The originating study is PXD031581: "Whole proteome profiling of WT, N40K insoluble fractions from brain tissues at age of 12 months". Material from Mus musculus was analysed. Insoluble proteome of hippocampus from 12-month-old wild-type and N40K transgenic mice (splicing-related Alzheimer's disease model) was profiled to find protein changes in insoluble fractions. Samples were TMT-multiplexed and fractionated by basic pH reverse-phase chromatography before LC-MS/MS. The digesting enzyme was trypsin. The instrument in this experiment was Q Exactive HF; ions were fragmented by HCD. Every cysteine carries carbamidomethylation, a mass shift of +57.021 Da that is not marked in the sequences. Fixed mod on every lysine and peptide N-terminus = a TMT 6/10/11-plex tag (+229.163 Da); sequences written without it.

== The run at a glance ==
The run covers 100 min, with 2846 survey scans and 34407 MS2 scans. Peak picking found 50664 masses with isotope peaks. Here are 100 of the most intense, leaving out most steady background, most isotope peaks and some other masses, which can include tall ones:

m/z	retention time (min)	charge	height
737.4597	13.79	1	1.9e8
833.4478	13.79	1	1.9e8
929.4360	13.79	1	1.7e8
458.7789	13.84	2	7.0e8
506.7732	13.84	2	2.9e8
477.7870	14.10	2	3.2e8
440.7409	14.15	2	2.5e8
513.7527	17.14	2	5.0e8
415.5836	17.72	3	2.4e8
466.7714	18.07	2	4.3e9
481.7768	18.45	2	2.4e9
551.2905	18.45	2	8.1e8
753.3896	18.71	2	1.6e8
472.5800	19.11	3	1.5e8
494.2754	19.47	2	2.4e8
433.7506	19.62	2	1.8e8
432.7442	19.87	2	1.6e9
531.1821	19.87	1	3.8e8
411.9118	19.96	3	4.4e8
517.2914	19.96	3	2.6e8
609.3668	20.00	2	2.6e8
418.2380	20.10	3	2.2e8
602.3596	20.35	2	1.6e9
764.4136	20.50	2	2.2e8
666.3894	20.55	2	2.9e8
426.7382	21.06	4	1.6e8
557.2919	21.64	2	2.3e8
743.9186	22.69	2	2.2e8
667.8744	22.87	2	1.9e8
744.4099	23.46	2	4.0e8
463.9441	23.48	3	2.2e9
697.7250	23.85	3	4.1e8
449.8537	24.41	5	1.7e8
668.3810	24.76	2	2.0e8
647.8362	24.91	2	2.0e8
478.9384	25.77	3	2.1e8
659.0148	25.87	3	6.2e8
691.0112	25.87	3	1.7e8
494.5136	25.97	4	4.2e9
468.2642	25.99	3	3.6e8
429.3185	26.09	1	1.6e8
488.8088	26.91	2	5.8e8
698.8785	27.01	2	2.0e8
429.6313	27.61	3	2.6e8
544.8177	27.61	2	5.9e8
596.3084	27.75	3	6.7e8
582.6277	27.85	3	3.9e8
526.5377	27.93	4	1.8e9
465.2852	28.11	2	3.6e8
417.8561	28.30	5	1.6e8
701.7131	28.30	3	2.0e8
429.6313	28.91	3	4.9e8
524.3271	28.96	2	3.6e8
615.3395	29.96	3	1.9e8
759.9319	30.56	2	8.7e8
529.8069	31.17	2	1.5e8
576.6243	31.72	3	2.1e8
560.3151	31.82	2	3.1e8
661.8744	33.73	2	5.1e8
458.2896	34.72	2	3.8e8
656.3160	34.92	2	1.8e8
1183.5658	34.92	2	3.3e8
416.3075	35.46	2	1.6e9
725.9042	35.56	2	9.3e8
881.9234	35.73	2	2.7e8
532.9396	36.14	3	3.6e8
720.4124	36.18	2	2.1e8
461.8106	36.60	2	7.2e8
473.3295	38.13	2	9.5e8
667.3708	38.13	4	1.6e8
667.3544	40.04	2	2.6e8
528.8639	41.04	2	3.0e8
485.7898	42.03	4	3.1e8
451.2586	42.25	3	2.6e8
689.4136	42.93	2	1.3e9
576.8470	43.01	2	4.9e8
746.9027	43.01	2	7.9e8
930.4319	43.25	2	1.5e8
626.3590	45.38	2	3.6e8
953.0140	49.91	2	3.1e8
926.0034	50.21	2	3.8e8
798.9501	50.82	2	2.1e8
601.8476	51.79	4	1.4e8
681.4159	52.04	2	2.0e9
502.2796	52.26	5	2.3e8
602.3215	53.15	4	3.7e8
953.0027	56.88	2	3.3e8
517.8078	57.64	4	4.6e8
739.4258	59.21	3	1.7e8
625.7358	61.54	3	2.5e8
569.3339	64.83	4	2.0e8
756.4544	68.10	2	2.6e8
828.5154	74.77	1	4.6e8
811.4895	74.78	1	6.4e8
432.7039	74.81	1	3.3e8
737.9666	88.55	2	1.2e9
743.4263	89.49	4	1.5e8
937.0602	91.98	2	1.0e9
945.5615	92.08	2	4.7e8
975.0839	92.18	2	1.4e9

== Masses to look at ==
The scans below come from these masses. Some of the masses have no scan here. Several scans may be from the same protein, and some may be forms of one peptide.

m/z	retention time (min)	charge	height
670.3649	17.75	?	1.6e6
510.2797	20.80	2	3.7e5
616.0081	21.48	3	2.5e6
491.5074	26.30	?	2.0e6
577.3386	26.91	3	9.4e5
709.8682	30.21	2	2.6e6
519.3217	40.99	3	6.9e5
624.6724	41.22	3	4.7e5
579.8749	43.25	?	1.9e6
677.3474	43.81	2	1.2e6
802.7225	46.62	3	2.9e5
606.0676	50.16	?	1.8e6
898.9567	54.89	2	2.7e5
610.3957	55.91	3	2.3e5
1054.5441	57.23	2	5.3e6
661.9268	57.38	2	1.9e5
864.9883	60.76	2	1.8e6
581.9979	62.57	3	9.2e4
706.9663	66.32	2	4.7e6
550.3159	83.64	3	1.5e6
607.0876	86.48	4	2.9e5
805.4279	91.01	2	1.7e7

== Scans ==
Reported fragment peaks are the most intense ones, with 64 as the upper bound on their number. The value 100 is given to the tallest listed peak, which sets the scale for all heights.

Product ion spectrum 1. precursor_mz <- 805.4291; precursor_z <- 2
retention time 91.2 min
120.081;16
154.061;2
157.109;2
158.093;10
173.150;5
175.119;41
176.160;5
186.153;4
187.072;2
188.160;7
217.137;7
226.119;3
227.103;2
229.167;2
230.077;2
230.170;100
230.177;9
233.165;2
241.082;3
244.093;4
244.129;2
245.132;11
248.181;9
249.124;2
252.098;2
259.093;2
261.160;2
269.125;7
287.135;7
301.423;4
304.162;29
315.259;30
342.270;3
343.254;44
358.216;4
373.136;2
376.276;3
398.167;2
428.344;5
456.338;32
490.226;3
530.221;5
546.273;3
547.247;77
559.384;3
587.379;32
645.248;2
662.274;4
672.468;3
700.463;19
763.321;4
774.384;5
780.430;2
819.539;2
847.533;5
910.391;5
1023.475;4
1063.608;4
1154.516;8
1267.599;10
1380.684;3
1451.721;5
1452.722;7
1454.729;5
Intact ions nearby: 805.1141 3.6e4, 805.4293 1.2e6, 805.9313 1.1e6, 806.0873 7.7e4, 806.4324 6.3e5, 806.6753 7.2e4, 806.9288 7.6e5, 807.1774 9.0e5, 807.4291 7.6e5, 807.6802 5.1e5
Leading candidate: IIMLFTDGGEER (99%)
From: Voltage-dependent calcium channel subunit alpha-2/delta-1 (Cacna2d1, O08532)
Peak identities: 175.12 y1, 304.16 y2, 490.23 y4, 547.25 y5, 662.27 y6, 763.32 y7, 910.39 y8, 1023.48 y9, 1154.52 y10, 1267.60 y11, 343.25 b1, 456.34 b2, 587.38 b3, 700.46 b4, 847.53 b5, 1063.61 b7, 157.11 y1-H2O, 158.09 y1-NH3, 287.14 y2-NH3, 530.22 y5-NH3, 645.25 y6-NH3, 315.26 a1, 428.34 a2, 559.38 a3, 672.47 a4, 819.54 a5, 187.07 int GE, 217.14 int IM-CO, 230.08 int DGG, 233.17 int LF-CO, 241.08 int EE-H2O, 244.09 int GGE, 245.13 int IM, 249.12 int FT, 259.09 int EE, 261.16 int LF, 358.22 int IML, 373.14 int GGEE, 120.08 imm. F, 230.17 cleaved tag

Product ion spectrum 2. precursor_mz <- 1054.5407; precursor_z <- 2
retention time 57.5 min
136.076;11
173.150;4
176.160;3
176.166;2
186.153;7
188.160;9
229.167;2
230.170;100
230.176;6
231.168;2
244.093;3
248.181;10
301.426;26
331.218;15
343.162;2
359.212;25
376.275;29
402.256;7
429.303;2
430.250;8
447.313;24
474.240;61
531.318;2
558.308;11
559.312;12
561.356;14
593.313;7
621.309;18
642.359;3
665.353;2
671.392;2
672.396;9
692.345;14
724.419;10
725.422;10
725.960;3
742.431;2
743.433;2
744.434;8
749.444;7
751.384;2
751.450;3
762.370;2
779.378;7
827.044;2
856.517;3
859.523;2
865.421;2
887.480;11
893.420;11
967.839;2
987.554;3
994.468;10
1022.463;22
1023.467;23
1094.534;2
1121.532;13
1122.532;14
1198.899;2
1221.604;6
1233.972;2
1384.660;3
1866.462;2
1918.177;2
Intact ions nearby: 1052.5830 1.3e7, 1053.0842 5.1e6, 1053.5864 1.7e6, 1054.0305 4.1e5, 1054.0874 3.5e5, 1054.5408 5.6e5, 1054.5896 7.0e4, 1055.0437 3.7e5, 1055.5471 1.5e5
Leading candidate: EDFASNEVVYYNAK at M+1 (70%)
From: Voltage-dependent calcium channel subunit alpha-2/delta-1 (Cacna2d1, O08532), if the peptide is right
Peak identities: 376.28 y1, 447.31 y2, 561.36 y3, 724.42 y4, 887.48 y5, 359.21 b1, 474.24 b2, 621.31 b3, 692.35 b4, 779.38 b5, 893.42 b6, 1022.46 b7, 1121.53 b8, 429.30 y2-H2O, 331.22 a1, 593.31 a3, 751.38 a5, 865.42 a6, 994.47 a7, 244.09 int NE, 343.16 int NEV, 136.08 imm. Y, 230.17 cleaved tag, 725.42 y4 isotope, 1023.47 b7 isotope, 1122.53 b8 isotope

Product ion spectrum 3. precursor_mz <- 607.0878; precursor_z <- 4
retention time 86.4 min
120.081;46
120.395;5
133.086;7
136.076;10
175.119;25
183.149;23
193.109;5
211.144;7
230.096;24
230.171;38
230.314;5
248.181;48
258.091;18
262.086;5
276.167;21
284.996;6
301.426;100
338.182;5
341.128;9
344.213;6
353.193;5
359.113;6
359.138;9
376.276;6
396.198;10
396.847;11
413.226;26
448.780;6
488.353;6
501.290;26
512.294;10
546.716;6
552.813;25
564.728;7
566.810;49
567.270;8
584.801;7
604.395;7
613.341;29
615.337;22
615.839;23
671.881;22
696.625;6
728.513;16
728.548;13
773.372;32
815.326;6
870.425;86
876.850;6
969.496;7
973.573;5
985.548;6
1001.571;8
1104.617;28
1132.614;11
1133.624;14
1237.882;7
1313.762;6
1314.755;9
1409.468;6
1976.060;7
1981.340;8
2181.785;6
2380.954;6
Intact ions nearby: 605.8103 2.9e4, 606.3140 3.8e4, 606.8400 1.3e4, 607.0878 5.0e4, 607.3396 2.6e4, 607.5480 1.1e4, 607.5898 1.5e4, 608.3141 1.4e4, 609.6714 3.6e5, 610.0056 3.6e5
Leading candidate: NRPSLFGMPLIVPCTVHTR at M+1 (99%)
From: Ubiquitin carboxyl-terminal hydrolase 32 (Usp32, F8VPZ3)
Peak identities: 175.12 y1, 276.17 y2, 413.23 y3, 512.29 y4, 613.34 y5, 773.37 y6, 870.43 y7, 969.50 y8, 344.21 b1, 1001.57 b7, 501.29 b7++, 1132.61 b8, 566.81 b8++, 615.34 b9++, 671.88 b10++, 396.20 y3-NH3, 973.57 a7, 1104.62 a8, 183.15 int PL-CO, 211.14 int PL, 230.10 int PC-CO, 258.09 int PC, 262.09 int CT, 338.18 int TVH, 341.13 int PCT-H2O, 359.14 int PCT, 120.08 imm. F, 230.17 cleaved tag, 615.84 b9++ isotope, 1133.62 b8 isotope

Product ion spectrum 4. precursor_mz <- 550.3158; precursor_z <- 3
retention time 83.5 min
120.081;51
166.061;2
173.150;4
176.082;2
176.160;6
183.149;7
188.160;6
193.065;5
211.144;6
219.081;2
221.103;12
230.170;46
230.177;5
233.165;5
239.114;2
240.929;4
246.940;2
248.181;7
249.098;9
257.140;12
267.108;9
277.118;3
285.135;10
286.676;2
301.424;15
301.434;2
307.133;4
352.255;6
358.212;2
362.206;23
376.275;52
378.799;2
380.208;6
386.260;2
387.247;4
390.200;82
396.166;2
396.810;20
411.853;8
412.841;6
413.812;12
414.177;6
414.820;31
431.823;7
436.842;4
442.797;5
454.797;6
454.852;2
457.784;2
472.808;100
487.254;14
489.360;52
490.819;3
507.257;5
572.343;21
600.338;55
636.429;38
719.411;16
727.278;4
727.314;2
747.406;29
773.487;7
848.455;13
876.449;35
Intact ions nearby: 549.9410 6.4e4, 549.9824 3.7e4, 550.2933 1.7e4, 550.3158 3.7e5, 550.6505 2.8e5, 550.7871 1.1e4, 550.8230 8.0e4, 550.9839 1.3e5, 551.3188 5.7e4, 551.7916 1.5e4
Leading candidate: CPLFEHFLK (99%)
From: Interleukin-1 receptor accessory protein (Il1rap, Q61730)
Peak identities: 376.28 y1, 489.36 y2, 636.43 y3, 773.49 y4, 387.25 y4++, 390.20 b1, 487.25 b2, 600.34 b3, 747.41 b4, 876.45 b5, 507.26 b6++, 362.21 a1, 572.34 a3, 719.41 a4, 848.46 a5, 183.15 int PL-CO, 211.14 int PL, 239.11 int EH-CO, 249.10 int EH-H2O, 257.14 int HF-CO, 267.11 int EH, 277.12 int FE, 285.14 int HF, 358.21 int PLF, 396.17 int FEH-H2O, 414.18 int FEH, 120.08 imm. F, 230.17 cleaved tag

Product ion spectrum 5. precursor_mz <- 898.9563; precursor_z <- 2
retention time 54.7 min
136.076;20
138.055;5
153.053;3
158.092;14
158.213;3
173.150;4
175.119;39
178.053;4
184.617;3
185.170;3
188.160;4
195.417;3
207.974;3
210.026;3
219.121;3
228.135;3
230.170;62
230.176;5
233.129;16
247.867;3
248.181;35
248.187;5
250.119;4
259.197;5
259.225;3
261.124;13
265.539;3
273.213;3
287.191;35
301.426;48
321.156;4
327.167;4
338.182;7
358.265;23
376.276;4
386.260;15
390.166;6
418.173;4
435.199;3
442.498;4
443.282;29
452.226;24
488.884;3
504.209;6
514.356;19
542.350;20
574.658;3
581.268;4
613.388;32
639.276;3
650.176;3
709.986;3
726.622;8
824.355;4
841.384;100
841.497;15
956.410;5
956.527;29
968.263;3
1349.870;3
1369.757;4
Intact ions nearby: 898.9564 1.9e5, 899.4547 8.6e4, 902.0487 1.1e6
Leading candidate: GVGVALDDPYENYR (99%)
From: Calcium homeostasis endoplasmic reticulum protein (Cherp, Q8CGZ0)
Peak identities: 175.12 y1, 338.18 y2, 452.23 y3, 581.27 y4, 841.38 y6, 956.41 y7, 287.19 b1, 386.26 b2, 443.28 b3, 542.35 b4, 613.39 b5, 841.50 b7, 956.53 b8, 158.09 y1-NH3, 321.16 y2-NH3, 435.20 y3-NH3, 824.36 y6-NH3, 259.20 a1, 358.27 a2, 514.36 a4, 228.14 int GVA, 233.13 int PY-CO, 261.12 int PY, 390.17 int PYE, 504.21 int PYEN, 136.08 imm. Y, 230.17 cleaved tag

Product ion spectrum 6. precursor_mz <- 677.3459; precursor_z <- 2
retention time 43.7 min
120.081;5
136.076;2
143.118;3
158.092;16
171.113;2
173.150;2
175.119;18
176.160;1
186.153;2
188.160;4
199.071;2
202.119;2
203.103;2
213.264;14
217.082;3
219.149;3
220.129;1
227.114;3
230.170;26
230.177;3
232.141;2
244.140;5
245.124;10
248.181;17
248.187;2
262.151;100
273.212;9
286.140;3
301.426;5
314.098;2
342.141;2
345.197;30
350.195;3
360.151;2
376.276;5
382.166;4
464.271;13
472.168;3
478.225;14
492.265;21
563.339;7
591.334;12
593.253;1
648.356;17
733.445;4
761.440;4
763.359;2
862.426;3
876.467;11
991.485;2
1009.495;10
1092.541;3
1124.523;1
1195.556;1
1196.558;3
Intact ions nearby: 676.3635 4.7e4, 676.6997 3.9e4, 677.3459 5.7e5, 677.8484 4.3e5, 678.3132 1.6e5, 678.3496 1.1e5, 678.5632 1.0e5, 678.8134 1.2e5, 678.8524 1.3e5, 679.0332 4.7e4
Leading candidate: DFVGLDTDSR (99%)
From: Trafficking protein particle complex subunit 9 (Trappc9, Q3U0M1)
Peak identities: 175.12 y1, 262.15 y2, 478.23 y4, 593.25 y5, 763.36 y7, 862.43 y8, 1009.50 y9, 345.20 b1, 492.27 b2, 591.33 b3, 648.36 b4, 761.44 b5, 876.47 b6, 1092.54 b8, 158.09 y1-NH3, 244.14 y2-H2O, 245.12 y2-NH3, 360.15 y3-NH3, 991.49 y9-H2O, 464.27 a2, 563.34 a3, 733.45 a5, 143.12 int GL-CO, 171.11 int GL, 199.07 int DT-H2O, 217.08 int DT, 286.14 int GLD, 120.08 imm. F, 230.17 cleaved tag

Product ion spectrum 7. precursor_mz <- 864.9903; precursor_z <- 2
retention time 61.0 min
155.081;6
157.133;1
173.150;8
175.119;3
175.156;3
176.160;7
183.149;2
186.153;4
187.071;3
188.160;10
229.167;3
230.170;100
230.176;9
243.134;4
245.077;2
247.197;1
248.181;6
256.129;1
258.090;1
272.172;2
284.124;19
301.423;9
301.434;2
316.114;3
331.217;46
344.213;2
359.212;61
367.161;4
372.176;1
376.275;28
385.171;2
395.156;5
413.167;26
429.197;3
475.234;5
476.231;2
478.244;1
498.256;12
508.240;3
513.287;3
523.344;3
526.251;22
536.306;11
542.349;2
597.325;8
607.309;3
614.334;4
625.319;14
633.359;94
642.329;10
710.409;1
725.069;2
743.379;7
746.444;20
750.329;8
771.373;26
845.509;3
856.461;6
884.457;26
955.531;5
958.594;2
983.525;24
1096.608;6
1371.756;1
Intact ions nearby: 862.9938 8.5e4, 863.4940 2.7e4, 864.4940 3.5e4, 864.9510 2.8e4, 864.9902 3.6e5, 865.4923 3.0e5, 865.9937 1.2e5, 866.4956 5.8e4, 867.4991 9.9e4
Leading candidate: EPGEELVIPCK (99%)
From: Interleukin-1 receptor accessory protein (Il1rap, Q61730)
Peak identities: 376.28 y1, 536.31 y2, 633.36 y3, 746.44 y4, 845.51 y5, 958.59 y6, 359.21 b1, 513.29 b3, 642.33 b4, 771.37 b5, 884.46 b6, 983.53 b7, 1096.61 b8, 331.22 a1, 614.33 a4, 743.38 a5, 856.46 a6, 955.53 a7, 155.08 int PG, 187.07 int GE, 243.13 int EL, 258.09 int PC, 284.12 int PGE, 316.11 int GEE, 372.18 int EEL, 413.17 int PGEE, 429.20 int GEEL, 526.25 int PGEEL, 625.32 int PGEELV, 230.17 cleaved tag

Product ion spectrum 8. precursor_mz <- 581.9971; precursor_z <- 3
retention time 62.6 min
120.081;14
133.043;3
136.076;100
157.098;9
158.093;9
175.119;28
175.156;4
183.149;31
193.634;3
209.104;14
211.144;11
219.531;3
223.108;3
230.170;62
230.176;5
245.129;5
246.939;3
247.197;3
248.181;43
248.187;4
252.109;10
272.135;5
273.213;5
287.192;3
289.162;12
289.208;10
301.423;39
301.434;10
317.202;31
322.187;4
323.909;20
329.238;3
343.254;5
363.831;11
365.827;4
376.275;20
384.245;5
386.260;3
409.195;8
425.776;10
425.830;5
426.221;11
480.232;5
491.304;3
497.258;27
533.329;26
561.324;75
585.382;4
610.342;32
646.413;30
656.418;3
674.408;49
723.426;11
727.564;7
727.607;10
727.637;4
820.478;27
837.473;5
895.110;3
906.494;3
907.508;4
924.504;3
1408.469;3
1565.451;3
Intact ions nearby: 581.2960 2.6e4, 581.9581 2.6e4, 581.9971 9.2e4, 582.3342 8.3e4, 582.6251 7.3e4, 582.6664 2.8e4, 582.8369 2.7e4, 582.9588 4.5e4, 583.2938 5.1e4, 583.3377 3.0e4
Leading candidate: SPFIYSPIIAHNR (99%)
From: Trafficking protein particle complex subunit 9 (Trappc9, Q3U0M1)
Peak identities: 175.12 y1, 289.16 y2, 426.22 y3, 497.26 y4, 610.34 y5, 723.43 y6, 820.48 y7, 907.51 y8, 317.20 b1, 561.32 b3, 674.41 b4, 837.47 b5, 924.50 b6, 158.09 y1-NH3, 272.14 y2-NH3, 409.20 y3-NH3, 480.23 y4-NH3, 906.49 b6-H2O, 289.21 a1, 386.26 a2, 533.33 a3, 646.41 a4, 183.15 int PI-CO, 209.10 int AH, 211.14 int PI, 245.13 int PF, 252.11 int HN, 322.19 int IAH, 120.08 imm. F, 136.08 imm. Y, 230.17 cleaved tag

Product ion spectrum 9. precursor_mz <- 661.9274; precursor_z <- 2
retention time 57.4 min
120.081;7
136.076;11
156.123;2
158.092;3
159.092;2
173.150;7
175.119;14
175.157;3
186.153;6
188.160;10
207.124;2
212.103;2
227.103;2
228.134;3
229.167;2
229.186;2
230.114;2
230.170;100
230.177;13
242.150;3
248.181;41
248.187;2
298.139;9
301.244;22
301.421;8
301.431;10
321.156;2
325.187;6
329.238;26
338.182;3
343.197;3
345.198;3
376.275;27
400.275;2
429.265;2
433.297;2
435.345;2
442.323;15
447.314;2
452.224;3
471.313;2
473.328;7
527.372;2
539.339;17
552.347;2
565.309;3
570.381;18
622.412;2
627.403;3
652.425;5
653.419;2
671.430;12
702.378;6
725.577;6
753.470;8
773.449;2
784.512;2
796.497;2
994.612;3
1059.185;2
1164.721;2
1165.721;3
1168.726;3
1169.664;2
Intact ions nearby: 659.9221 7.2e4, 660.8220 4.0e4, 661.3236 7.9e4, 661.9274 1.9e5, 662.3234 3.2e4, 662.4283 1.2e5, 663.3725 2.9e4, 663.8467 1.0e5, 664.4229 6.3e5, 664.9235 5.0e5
Leading candidate: VLQTIYK (99%)
From: ELMO domain-containing protein 3 (Elmod3, Q91YP6)
Peak identities: 376.28 y1, 539.34 y2, 652.43 y3, 753.47 y4, 994.61 y6, 329.24 b1, 442.32 b2, 570.38 b3, 671.43 b4, 784.51 b5, 301.24 a1, 653.42 precursor-NH3++, 325.19 int LQT-H2O, 343.20 int LQT, 136.08 imm. Y, 230.17 cleaved tag

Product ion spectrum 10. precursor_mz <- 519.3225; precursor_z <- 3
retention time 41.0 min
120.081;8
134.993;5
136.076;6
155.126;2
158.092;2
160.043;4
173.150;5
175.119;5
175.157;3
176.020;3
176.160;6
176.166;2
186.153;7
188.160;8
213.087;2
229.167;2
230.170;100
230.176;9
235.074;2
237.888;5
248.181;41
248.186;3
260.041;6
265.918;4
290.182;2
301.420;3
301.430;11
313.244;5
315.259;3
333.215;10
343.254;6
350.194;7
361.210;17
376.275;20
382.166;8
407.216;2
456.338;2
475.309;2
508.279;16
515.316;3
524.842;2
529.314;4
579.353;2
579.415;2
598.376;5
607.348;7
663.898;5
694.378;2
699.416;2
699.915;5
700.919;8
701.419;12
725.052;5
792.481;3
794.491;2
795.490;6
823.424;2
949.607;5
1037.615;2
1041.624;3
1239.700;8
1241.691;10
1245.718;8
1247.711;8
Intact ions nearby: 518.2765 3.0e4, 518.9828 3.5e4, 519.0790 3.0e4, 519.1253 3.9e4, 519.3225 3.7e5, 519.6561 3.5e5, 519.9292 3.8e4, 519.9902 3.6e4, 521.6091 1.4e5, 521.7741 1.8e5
Leading candidate: MFVSEKK (99%)
From: Protein XRP2 (Rp2, Q9EPK2)
Peak identities: 376.28 y1, 949.61 y4, 475.31 y4++, 524.84 y5++, 598.38 y6++, 361.21 b1, 508.28 b2, 607.35 b3, 694.38 b4, 823.42 b5, 333.22 a1, 579.35 a3, 120.08 imm. F, 230.17 cleaved tag

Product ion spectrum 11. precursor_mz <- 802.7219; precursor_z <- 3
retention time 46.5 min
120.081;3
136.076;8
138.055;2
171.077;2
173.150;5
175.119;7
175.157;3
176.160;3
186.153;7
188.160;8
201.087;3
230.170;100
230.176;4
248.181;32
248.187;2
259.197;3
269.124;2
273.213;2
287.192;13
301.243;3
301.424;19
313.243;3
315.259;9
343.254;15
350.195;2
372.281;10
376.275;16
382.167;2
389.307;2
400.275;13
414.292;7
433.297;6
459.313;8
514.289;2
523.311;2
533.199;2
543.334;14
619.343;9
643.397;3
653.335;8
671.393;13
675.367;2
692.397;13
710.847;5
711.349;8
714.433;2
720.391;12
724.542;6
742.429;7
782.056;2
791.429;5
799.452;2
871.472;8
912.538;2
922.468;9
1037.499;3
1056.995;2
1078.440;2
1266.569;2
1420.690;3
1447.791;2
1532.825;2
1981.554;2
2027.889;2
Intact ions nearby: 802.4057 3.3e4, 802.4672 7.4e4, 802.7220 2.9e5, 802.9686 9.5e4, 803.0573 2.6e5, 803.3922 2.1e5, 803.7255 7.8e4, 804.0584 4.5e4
Leading candidate: LAEQAERYDDMATCM[Oxidation]K (90%); or LAEQAERYDDM[Oxidation]ATCMK (5%)
From: 14-3-3 protein theta (Ywhaq, P68254)
Peak identities, assuming the first: 376.28 y1, 523.31 y2, 343.25 b1, 414.29 b2, 543.33 b3, 671.39 b4, 742.43 b5, 871.47 b6, 514.29 b7++, 653.34 b9++, 1420.69 b10, 710.85 b10++, 459.31 y2-CH4SO, 619.34 y3-CH4SO, 720.39 y4-CH4SO, 791.43 y5-CH4SO, 922.47 y6-CH4SO, 1037.50 y7-CH4SO, 315.26 a1, 643.40 a4, 714.43 a5, 136.08 imm. Y, 230.17 cleaved tag, 711.35 b10++ isotope

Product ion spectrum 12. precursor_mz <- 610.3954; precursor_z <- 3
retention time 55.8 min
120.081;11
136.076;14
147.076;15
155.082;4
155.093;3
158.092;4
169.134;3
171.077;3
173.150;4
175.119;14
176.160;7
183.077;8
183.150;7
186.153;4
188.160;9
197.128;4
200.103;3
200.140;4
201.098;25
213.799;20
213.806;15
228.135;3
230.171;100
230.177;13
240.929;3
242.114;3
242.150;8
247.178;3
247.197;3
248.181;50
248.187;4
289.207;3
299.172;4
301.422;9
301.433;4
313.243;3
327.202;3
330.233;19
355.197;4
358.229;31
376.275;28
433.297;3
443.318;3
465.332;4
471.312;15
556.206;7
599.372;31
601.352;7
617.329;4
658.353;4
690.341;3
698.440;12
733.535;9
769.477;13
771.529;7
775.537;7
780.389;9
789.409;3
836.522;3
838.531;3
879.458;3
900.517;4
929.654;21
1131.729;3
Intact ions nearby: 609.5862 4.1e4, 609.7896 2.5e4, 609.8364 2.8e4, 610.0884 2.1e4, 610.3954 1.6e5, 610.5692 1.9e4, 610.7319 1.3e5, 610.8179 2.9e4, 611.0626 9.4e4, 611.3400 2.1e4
Leading candidate: QLQVAMPVKK (99%)
From: Interleukin-1 receptor accessory protein (Il1rap, Q61730)
Peak identities: 376.28 y1, 733.54 y2, 929.65 y4, 465.33 y4++, 1131.73 y6, 358.23 b1, 471.31 b2, 599.37 b3, 698.44 b4, 769.48 b5, 900.52 b6, 330.23 a1, 443.32 a2, 299.17 int QVA, 230.17 cleaved tag

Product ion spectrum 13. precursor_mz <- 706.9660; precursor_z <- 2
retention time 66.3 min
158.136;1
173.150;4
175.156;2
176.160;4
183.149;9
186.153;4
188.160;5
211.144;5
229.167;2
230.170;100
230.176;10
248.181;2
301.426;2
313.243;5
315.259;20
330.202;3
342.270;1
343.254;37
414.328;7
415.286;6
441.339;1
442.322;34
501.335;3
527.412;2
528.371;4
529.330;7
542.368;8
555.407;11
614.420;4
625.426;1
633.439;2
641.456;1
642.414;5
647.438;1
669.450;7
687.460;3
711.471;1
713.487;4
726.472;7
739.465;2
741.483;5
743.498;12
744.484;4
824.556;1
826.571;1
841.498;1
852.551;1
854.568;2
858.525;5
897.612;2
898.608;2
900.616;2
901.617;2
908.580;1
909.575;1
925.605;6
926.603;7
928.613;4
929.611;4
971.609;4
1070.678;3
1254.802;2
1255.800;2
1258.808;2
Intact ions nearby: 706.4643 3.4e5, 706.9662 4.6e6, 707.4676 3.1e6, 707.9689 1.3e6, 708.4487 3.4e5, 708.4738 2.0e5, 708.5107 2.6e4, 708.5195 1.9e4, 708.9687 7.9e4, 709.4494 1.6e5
Leading candidate: unidentified

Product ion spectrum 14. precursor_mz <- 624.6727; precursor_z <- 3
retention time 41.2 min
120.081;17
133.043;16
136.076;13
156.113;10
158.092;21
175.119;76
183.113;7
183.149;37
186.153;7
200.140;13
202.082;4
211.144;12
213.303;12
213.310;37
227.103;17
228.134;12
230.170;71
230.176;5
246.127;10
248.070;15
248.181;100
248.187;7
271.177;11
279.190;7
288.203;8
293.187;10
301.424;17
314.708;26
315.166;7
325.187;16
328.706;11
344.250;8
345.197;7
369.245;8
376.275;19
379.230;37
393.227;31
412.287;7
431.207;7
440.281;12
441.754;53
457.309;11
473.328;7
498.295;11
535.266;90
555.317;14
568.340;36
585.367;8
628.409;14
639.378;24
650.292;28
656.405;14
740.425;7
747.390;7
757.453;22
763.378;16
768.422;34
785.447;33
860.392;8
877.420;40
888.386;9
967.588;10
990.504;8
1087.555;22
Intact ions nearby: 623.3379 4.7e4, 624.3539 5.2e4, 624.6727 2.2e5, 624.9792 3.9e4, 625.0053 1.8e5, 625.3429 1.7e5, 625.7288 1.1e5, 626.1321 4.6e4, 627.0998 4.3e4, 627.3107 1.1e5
Leading candidate: RAQAEPINLDSCLR (99%)
From: Ubiquitin carboxyl-terminal hydrolase 32 (Usp32, F8VPZ3)
Peak identities: 175.12 y1, 288.20 y2, 535.27 y4, 650.29 y5, 763.38 y6, 877.42 y7, 990.50 y8, 1087.56 y9, 457.31 b2, 585.37 b3, 293.19 b3++, 656.41 b4, 328.71 b4++, 785.45 b5, 393.23 b5++, 441.75 b6++, 498.30 b7++, 555.32 b8++, 158.09 y1-NH3, 271.18 y2-NH3, 431.21 y3-NH3, 860.39 y7-NH3, 440.28 b2-NH3, 568.34 b3-NH3, 639.38 b4-NH3, 768.42 b5-NH3, 628.41 a4, 757.45 a5, 183.15 int PI-CO, 200.14 int IN-CO, 211.14 int PI, 227.10 int EP, 228.13 int IN, 248.07 int SC, 325.19 int PIN, 133.04 imm. C(cam), 230.17 cleaved tag

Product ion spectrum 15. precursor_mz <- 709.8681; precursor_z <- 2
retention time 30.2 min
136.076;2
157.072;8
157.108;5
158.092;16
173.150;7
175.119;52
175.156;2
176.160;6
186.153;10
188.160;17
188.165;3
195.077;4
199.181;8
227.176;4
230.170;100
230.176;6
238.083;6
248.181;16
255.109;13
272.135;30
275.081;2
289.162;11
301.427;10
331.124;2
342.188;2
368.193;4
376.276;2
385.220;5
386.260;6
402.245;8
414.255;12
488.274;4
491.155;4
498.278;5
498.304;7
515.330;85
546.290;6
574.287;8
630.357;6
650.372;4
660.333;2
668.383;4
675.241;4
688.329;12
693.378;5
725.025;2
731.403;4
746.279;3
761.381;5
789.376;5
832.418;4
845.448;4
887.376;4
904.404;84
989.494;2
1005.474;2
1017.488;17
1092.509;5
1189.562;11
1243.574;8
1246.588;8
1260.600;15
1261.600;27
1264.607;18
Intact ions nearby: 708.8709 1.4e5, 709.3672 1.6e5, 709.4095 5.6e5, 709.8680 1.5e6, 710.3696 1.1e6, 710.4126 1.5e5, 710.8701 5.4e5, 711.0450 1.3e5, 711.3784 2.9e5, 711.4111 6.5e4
Leading candidate: PSCNTDLINR (99%)
From: Voltage-dependent calcium channel subunit alpha-2/delta-1 (Cacna2d1, O08532)
Peak identities: 175.12 y1, 289.16 y2, 402.25 y3, 515.33 y4, 630.36 y5, 731.40 y6, 845.45 y7, 1005.47 y8, 1092.51 y9, 414.26 b2, 574.29 b3, 688.33 b4, 789.38 b5, 904.40 b6, 1017.49 b7, 157.11 y1-H2O, 158.09 y1-NH3, 272.14 y2-NH3, 385.22 y3-NH3, 498.30 y4-NH3, 887.38 b6-NH3, 386.26 a2, 546.29 a3, 660.33 a4, 761.38 a5, 989.49 a7, 199.18 int LI-CO, 227.18 int LI, 275.08 int CN, 331.12 int NTD, 491.16 int CNTD, 230.17 cleaved tag

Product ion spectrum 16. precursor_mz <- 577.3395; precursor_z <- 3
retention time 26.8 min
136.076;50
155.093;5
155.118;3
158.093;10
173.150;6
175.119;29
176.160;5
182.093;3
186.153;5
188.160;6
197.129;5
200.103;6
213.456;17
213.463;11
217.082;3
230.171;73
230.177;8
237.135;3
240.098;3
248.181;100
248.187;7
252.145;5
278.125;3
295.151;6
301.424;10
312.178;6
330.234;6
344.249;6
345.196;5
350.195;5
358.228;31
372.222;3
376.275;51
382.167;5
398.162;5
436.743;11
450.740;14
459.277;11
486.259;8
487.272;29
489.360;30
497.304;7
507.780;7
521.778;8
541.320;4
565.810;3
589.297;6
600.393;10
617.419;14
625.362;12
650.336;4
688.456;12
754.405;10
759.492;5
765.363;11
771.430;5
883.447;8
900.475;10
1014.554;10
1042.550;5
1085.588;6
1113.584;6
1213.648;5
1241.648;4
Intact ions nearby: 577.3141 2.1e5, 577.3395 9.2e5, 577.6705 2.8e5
Leading candidate: RQQEEAAAQLK (98%)
From: Regulator of nonsense transcripts 2 (Upf2, A2AT37)
Peak identities: 376.28 y1, 489.36 y2, 617.42 y3, 688.46 y4, 759.49 y5, 771.43 b4, 900.48 b5, 450.74 b5++, 486.26 b6++, 1042.55 b7, 521.78 b7++, 1113.58 b8, 1241.65 b9, 600.39 y3-NH3, 497.30 b2-NH3, 625.36 b3-NH3, 754.41 b4-NH3, 883.45 b5-NH3, 1014.55 a7, 1085.59 a8, 1213.65 a9, 230.17 cleaved tag

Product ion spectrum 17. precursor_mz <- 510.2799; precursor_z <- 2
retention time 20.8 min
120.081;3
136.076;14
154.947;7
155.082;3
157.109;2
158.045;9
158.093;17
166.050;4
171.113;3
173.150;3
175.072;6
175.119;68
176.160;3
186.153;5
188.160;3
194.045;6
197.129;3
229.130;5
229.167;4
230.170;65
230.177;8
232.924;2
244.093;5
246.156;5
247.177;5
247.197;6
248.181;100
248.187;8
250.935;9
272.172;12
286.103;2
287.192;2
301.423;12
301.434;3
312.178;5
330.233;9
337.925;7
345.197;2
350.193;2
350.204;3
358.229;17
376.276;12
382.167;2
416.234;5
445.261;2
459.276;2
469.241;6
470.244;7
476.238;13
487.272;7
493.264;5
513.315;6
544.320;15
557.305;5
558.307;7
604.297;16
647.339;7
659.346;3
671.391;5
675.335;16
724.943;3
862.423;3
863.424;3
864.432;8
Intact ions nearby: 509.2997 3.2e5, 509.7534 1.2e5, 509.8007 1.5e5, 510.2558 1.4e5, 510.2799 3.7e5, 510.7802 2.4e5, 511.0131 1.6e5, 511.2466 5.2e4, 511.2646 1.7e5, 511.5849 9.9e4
Leading candidate: MDQAVAR (99%)
From: Coiled-coil alpha-helical rod protein 1 (Cchcr1, Q8K2I2)
Peak identities: 175.12 y1, 246.16 y2, 544.32 y5, 659.35 y6, 476.24 b2, 604.30 b3, 675.34 b4, 157.11 y1-H2O, 158.09 y1-NH3, 229.13 y2-NH3, 647.34 a4, 230.17 cleaved tag

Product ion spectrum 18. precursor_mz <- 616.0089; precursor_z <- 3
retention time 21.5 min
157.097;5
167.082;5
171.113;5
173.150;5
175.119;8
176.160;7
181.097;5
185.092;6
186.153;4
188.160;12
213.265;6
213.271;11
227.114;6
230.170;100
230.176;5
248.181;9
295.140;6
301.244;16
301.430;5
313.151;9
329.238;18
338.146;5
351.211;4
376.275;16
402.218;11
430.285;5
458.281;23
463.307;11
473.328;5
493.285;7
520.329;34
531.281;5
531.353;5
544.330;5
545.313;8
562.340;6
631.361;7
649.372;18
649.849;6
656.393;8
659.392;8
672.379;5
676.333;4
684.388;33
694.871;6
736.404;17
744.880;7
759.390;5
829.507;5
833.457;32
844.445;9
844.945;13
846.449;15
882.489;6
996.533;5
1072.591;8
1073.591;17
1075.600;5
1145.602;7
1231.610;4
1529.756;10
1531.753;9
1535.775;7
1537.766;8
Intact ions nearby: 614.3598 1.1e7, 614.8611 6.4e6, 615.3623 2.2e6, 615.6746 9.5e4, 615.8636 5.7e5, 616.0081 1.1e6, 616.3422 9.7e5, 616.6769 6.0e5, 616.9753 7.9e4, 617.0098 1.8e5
Leading candidate: VESRPTNPSEGSK (99%)
From: Trafficking protein particle complex subunit 9 (Trappc9, Q3U0M1)
Peak identities: 376.28 y1, 463.31 y2, 520.33 y3, 649.37 y4, 736.40 y5, 833.46 y6, 1145.60 y9, 694.87 y11++, 759.39 y12++, 329.24 b1, 458.28 b2, 545.31 b3, 351.21 b4++, 631.36 y4-H2O, 684.39 b4-NH3, 882.49 b6-NH3, 996.53 b7-NH3, 301.24 a1, 430.29 a2, 295.14 int PTN-H2O, 313.15 int PTN, 230.17 cleaved tag

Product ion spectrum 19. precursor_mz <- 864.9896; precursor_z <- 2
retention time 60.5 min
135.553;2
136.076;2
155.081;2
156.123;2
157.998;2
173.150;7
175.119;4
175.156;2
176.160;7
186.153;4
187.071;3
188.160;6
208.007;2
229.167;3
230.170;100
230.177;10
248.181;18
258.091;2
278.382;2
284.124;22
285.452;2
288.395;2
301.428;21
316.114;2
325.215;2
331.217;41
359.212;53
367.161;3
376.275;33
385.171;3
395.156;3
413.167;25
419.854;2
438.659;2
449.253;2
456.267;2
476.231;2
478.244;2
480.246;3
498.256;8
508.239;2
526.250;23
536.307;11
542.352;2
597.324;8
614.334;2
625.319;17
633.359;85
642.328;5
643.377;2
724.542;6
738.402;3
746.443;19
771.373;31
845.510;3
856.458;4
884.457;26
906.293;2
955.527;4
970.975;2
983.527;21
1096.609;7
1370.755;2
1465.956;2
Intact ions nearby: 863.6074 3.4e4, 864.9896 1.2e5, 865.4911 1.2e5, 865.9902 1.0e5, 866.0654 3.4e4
The same precursor as scan 7. The peaks in common include scan 7's b6, b7, b8, y1, y2, y3, y4 and y5.
Leading candidate: EPGEELVIPCK (99%)
From: Interleukin-1 receptor accessory protein (Il1rap, Q61730)
Peak identities: 376.28 y1, 536.31 y2, 633.36 y3, 746.44 y4, 845.51 y5, 1370.76 y10, 359.21 b1, 456.27 b2, 642.33 b4, 771.37 b5, 884.46 b6, 983.53 b7, 1096.61 b8, 331.22 a1, 614.33 a4, 856.46 a6, 955.53 a7, 155.08 int PG, 187.07 int GE, 258.09 int PC, 284.12 int PGE, 316.11 int GEE, 413.17 int PGEE, 526.25 int PGEEL, 625.32 int PGEELV, 230.17 cleaved tag

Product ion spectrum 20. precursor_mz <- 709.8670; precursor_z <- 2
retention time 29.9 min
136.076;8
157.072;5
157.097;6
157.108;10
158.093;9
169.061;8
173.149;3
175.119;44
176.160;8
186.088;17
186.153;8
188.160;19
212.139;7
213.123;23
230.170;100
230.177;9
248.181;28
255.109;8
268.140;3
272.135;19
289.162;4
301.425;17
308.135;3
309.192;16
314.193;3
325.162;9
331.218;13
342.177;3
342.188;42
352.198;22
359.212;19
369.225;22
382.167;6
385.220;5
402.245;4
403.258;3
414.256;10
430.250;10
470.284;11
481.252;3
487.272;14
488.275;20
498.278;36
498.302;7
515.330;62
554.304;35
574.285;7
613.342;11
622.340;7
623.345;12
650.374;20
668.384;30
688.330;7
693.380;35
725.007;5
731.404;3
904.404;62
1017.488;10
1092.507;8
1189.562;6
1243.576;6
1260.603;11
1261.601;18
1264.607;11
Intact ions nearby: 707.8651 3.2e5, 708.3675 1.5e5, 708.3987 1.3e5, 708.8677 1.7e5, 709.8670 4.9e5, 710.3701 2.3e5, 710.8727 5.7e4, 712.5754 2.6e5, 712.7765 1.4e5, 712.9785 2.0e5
The same precursor as scan 15 and at about the same time. The peaks in common include scan 15's b6, b7, y1, y2, y3, y4, y6 and y9.
Leading candidate: PSCNTDLINR (99%)
From: Voltage-dependent calcium channel subunit alpha-2/delta-1 (Cacna2d1, O08532)
Peak identities: 175.12 y1, 289.16 y2, 402.25 y3, 515.33 y4, 731.40 y6, 1092.51 y9, 414.26 b2, 574.29 b3, 688.33 b4, 904.40 b6, 1017.49 b7, 157.11 y1-H2O, 158.09 y1-NH3, 272.14 y2-NH3, 385.22 y3-NH3, 498.30 y4-NH3, 230.17 cleaved tag

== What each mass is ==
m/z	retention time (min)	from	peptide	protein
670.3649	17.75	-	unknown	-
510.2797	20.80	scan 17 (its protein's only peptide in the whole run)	MDQAVAR	Cchcr1 (rests on one peptide)
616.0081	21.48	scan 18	VESRPTNPSEGSK	Trappc9
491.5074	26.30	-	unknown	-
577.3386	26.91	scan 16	RQQEEAAAQLK	Upf2
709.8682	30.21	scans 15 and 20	PSCNTDLINR	Cacna2d1
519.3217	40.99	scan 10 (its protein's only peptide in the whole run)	MFVSEKK	Rp2 (rests on one peptide)
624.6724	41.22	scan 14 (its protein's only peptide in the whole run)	RAQAEPINLDSCLR	Usp32 (rests on one peptide)
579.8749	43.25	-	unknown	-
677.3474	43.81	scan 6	DFVGLDTDSR	Trappc9
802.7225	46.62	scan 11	LAEQAERYDDMATCM[Oxidation]K (site uncertain)	Ywhaq
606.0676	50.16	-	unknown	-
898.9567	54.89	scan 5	GVGVALDDPYENYR	Cherp
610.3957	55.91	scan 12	QLQVAMPVKK	Il1rap
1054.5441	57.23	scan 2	EDFASNEVVYYNAK at M+1 (uncertain)	Cacna2d1, if the peptide is right
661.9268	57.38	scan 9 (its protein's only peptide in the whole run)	VLQTIYK	Elmod3 (rests on one peptide)
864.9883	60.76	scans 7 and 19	EPGEELVIPCK	Il1rap
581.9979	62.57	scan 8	SPFIYSPIIAHNR	Trappc9
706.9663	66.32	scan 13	unknown	-
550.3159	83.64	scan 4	CPLFEHFLK	Il1rap
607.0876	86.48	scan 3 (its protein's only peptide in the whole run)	NRPSLFGMPLIVPCTVHTR at M+1	Usp32 (rests on one peptide)
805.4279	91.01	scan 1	IIMLFTDGGEER	Cacna2d1

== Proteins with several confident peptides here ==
- Scans 1, 15 and 20: 2 peptides of Voltage-dependent calcium channel subunit alpha-2/delta-1 (Cacna2d1, O08532). These scans cover residues 357-368 and 695-704 of its 1103 residues. Scan 2 may belong here too.
- Scans 3 and 14: 2 peptides of Ubiquitin carboxyl-terminal hydrolase 32 (Usp32, F8VPZ3). These scans cover residues 1096-1114 and 1227-1240 of its 1604 residues.
- Scans 4, 7, 12 and 19: 3 peptides of Interleukin-1 receptor accessory protein (Il1rap, Q61730). These scans cover residues 47-55, 257-267 and 541-550 of its 570 residues.
- Scans 6, 8 and 18: 3 peptides of Trafficking protein particle complex subunit 9 (Trappc9, Q3U0M1). These scans cover residues 186-195, 569-581 and 832-844 of its 1148 residues.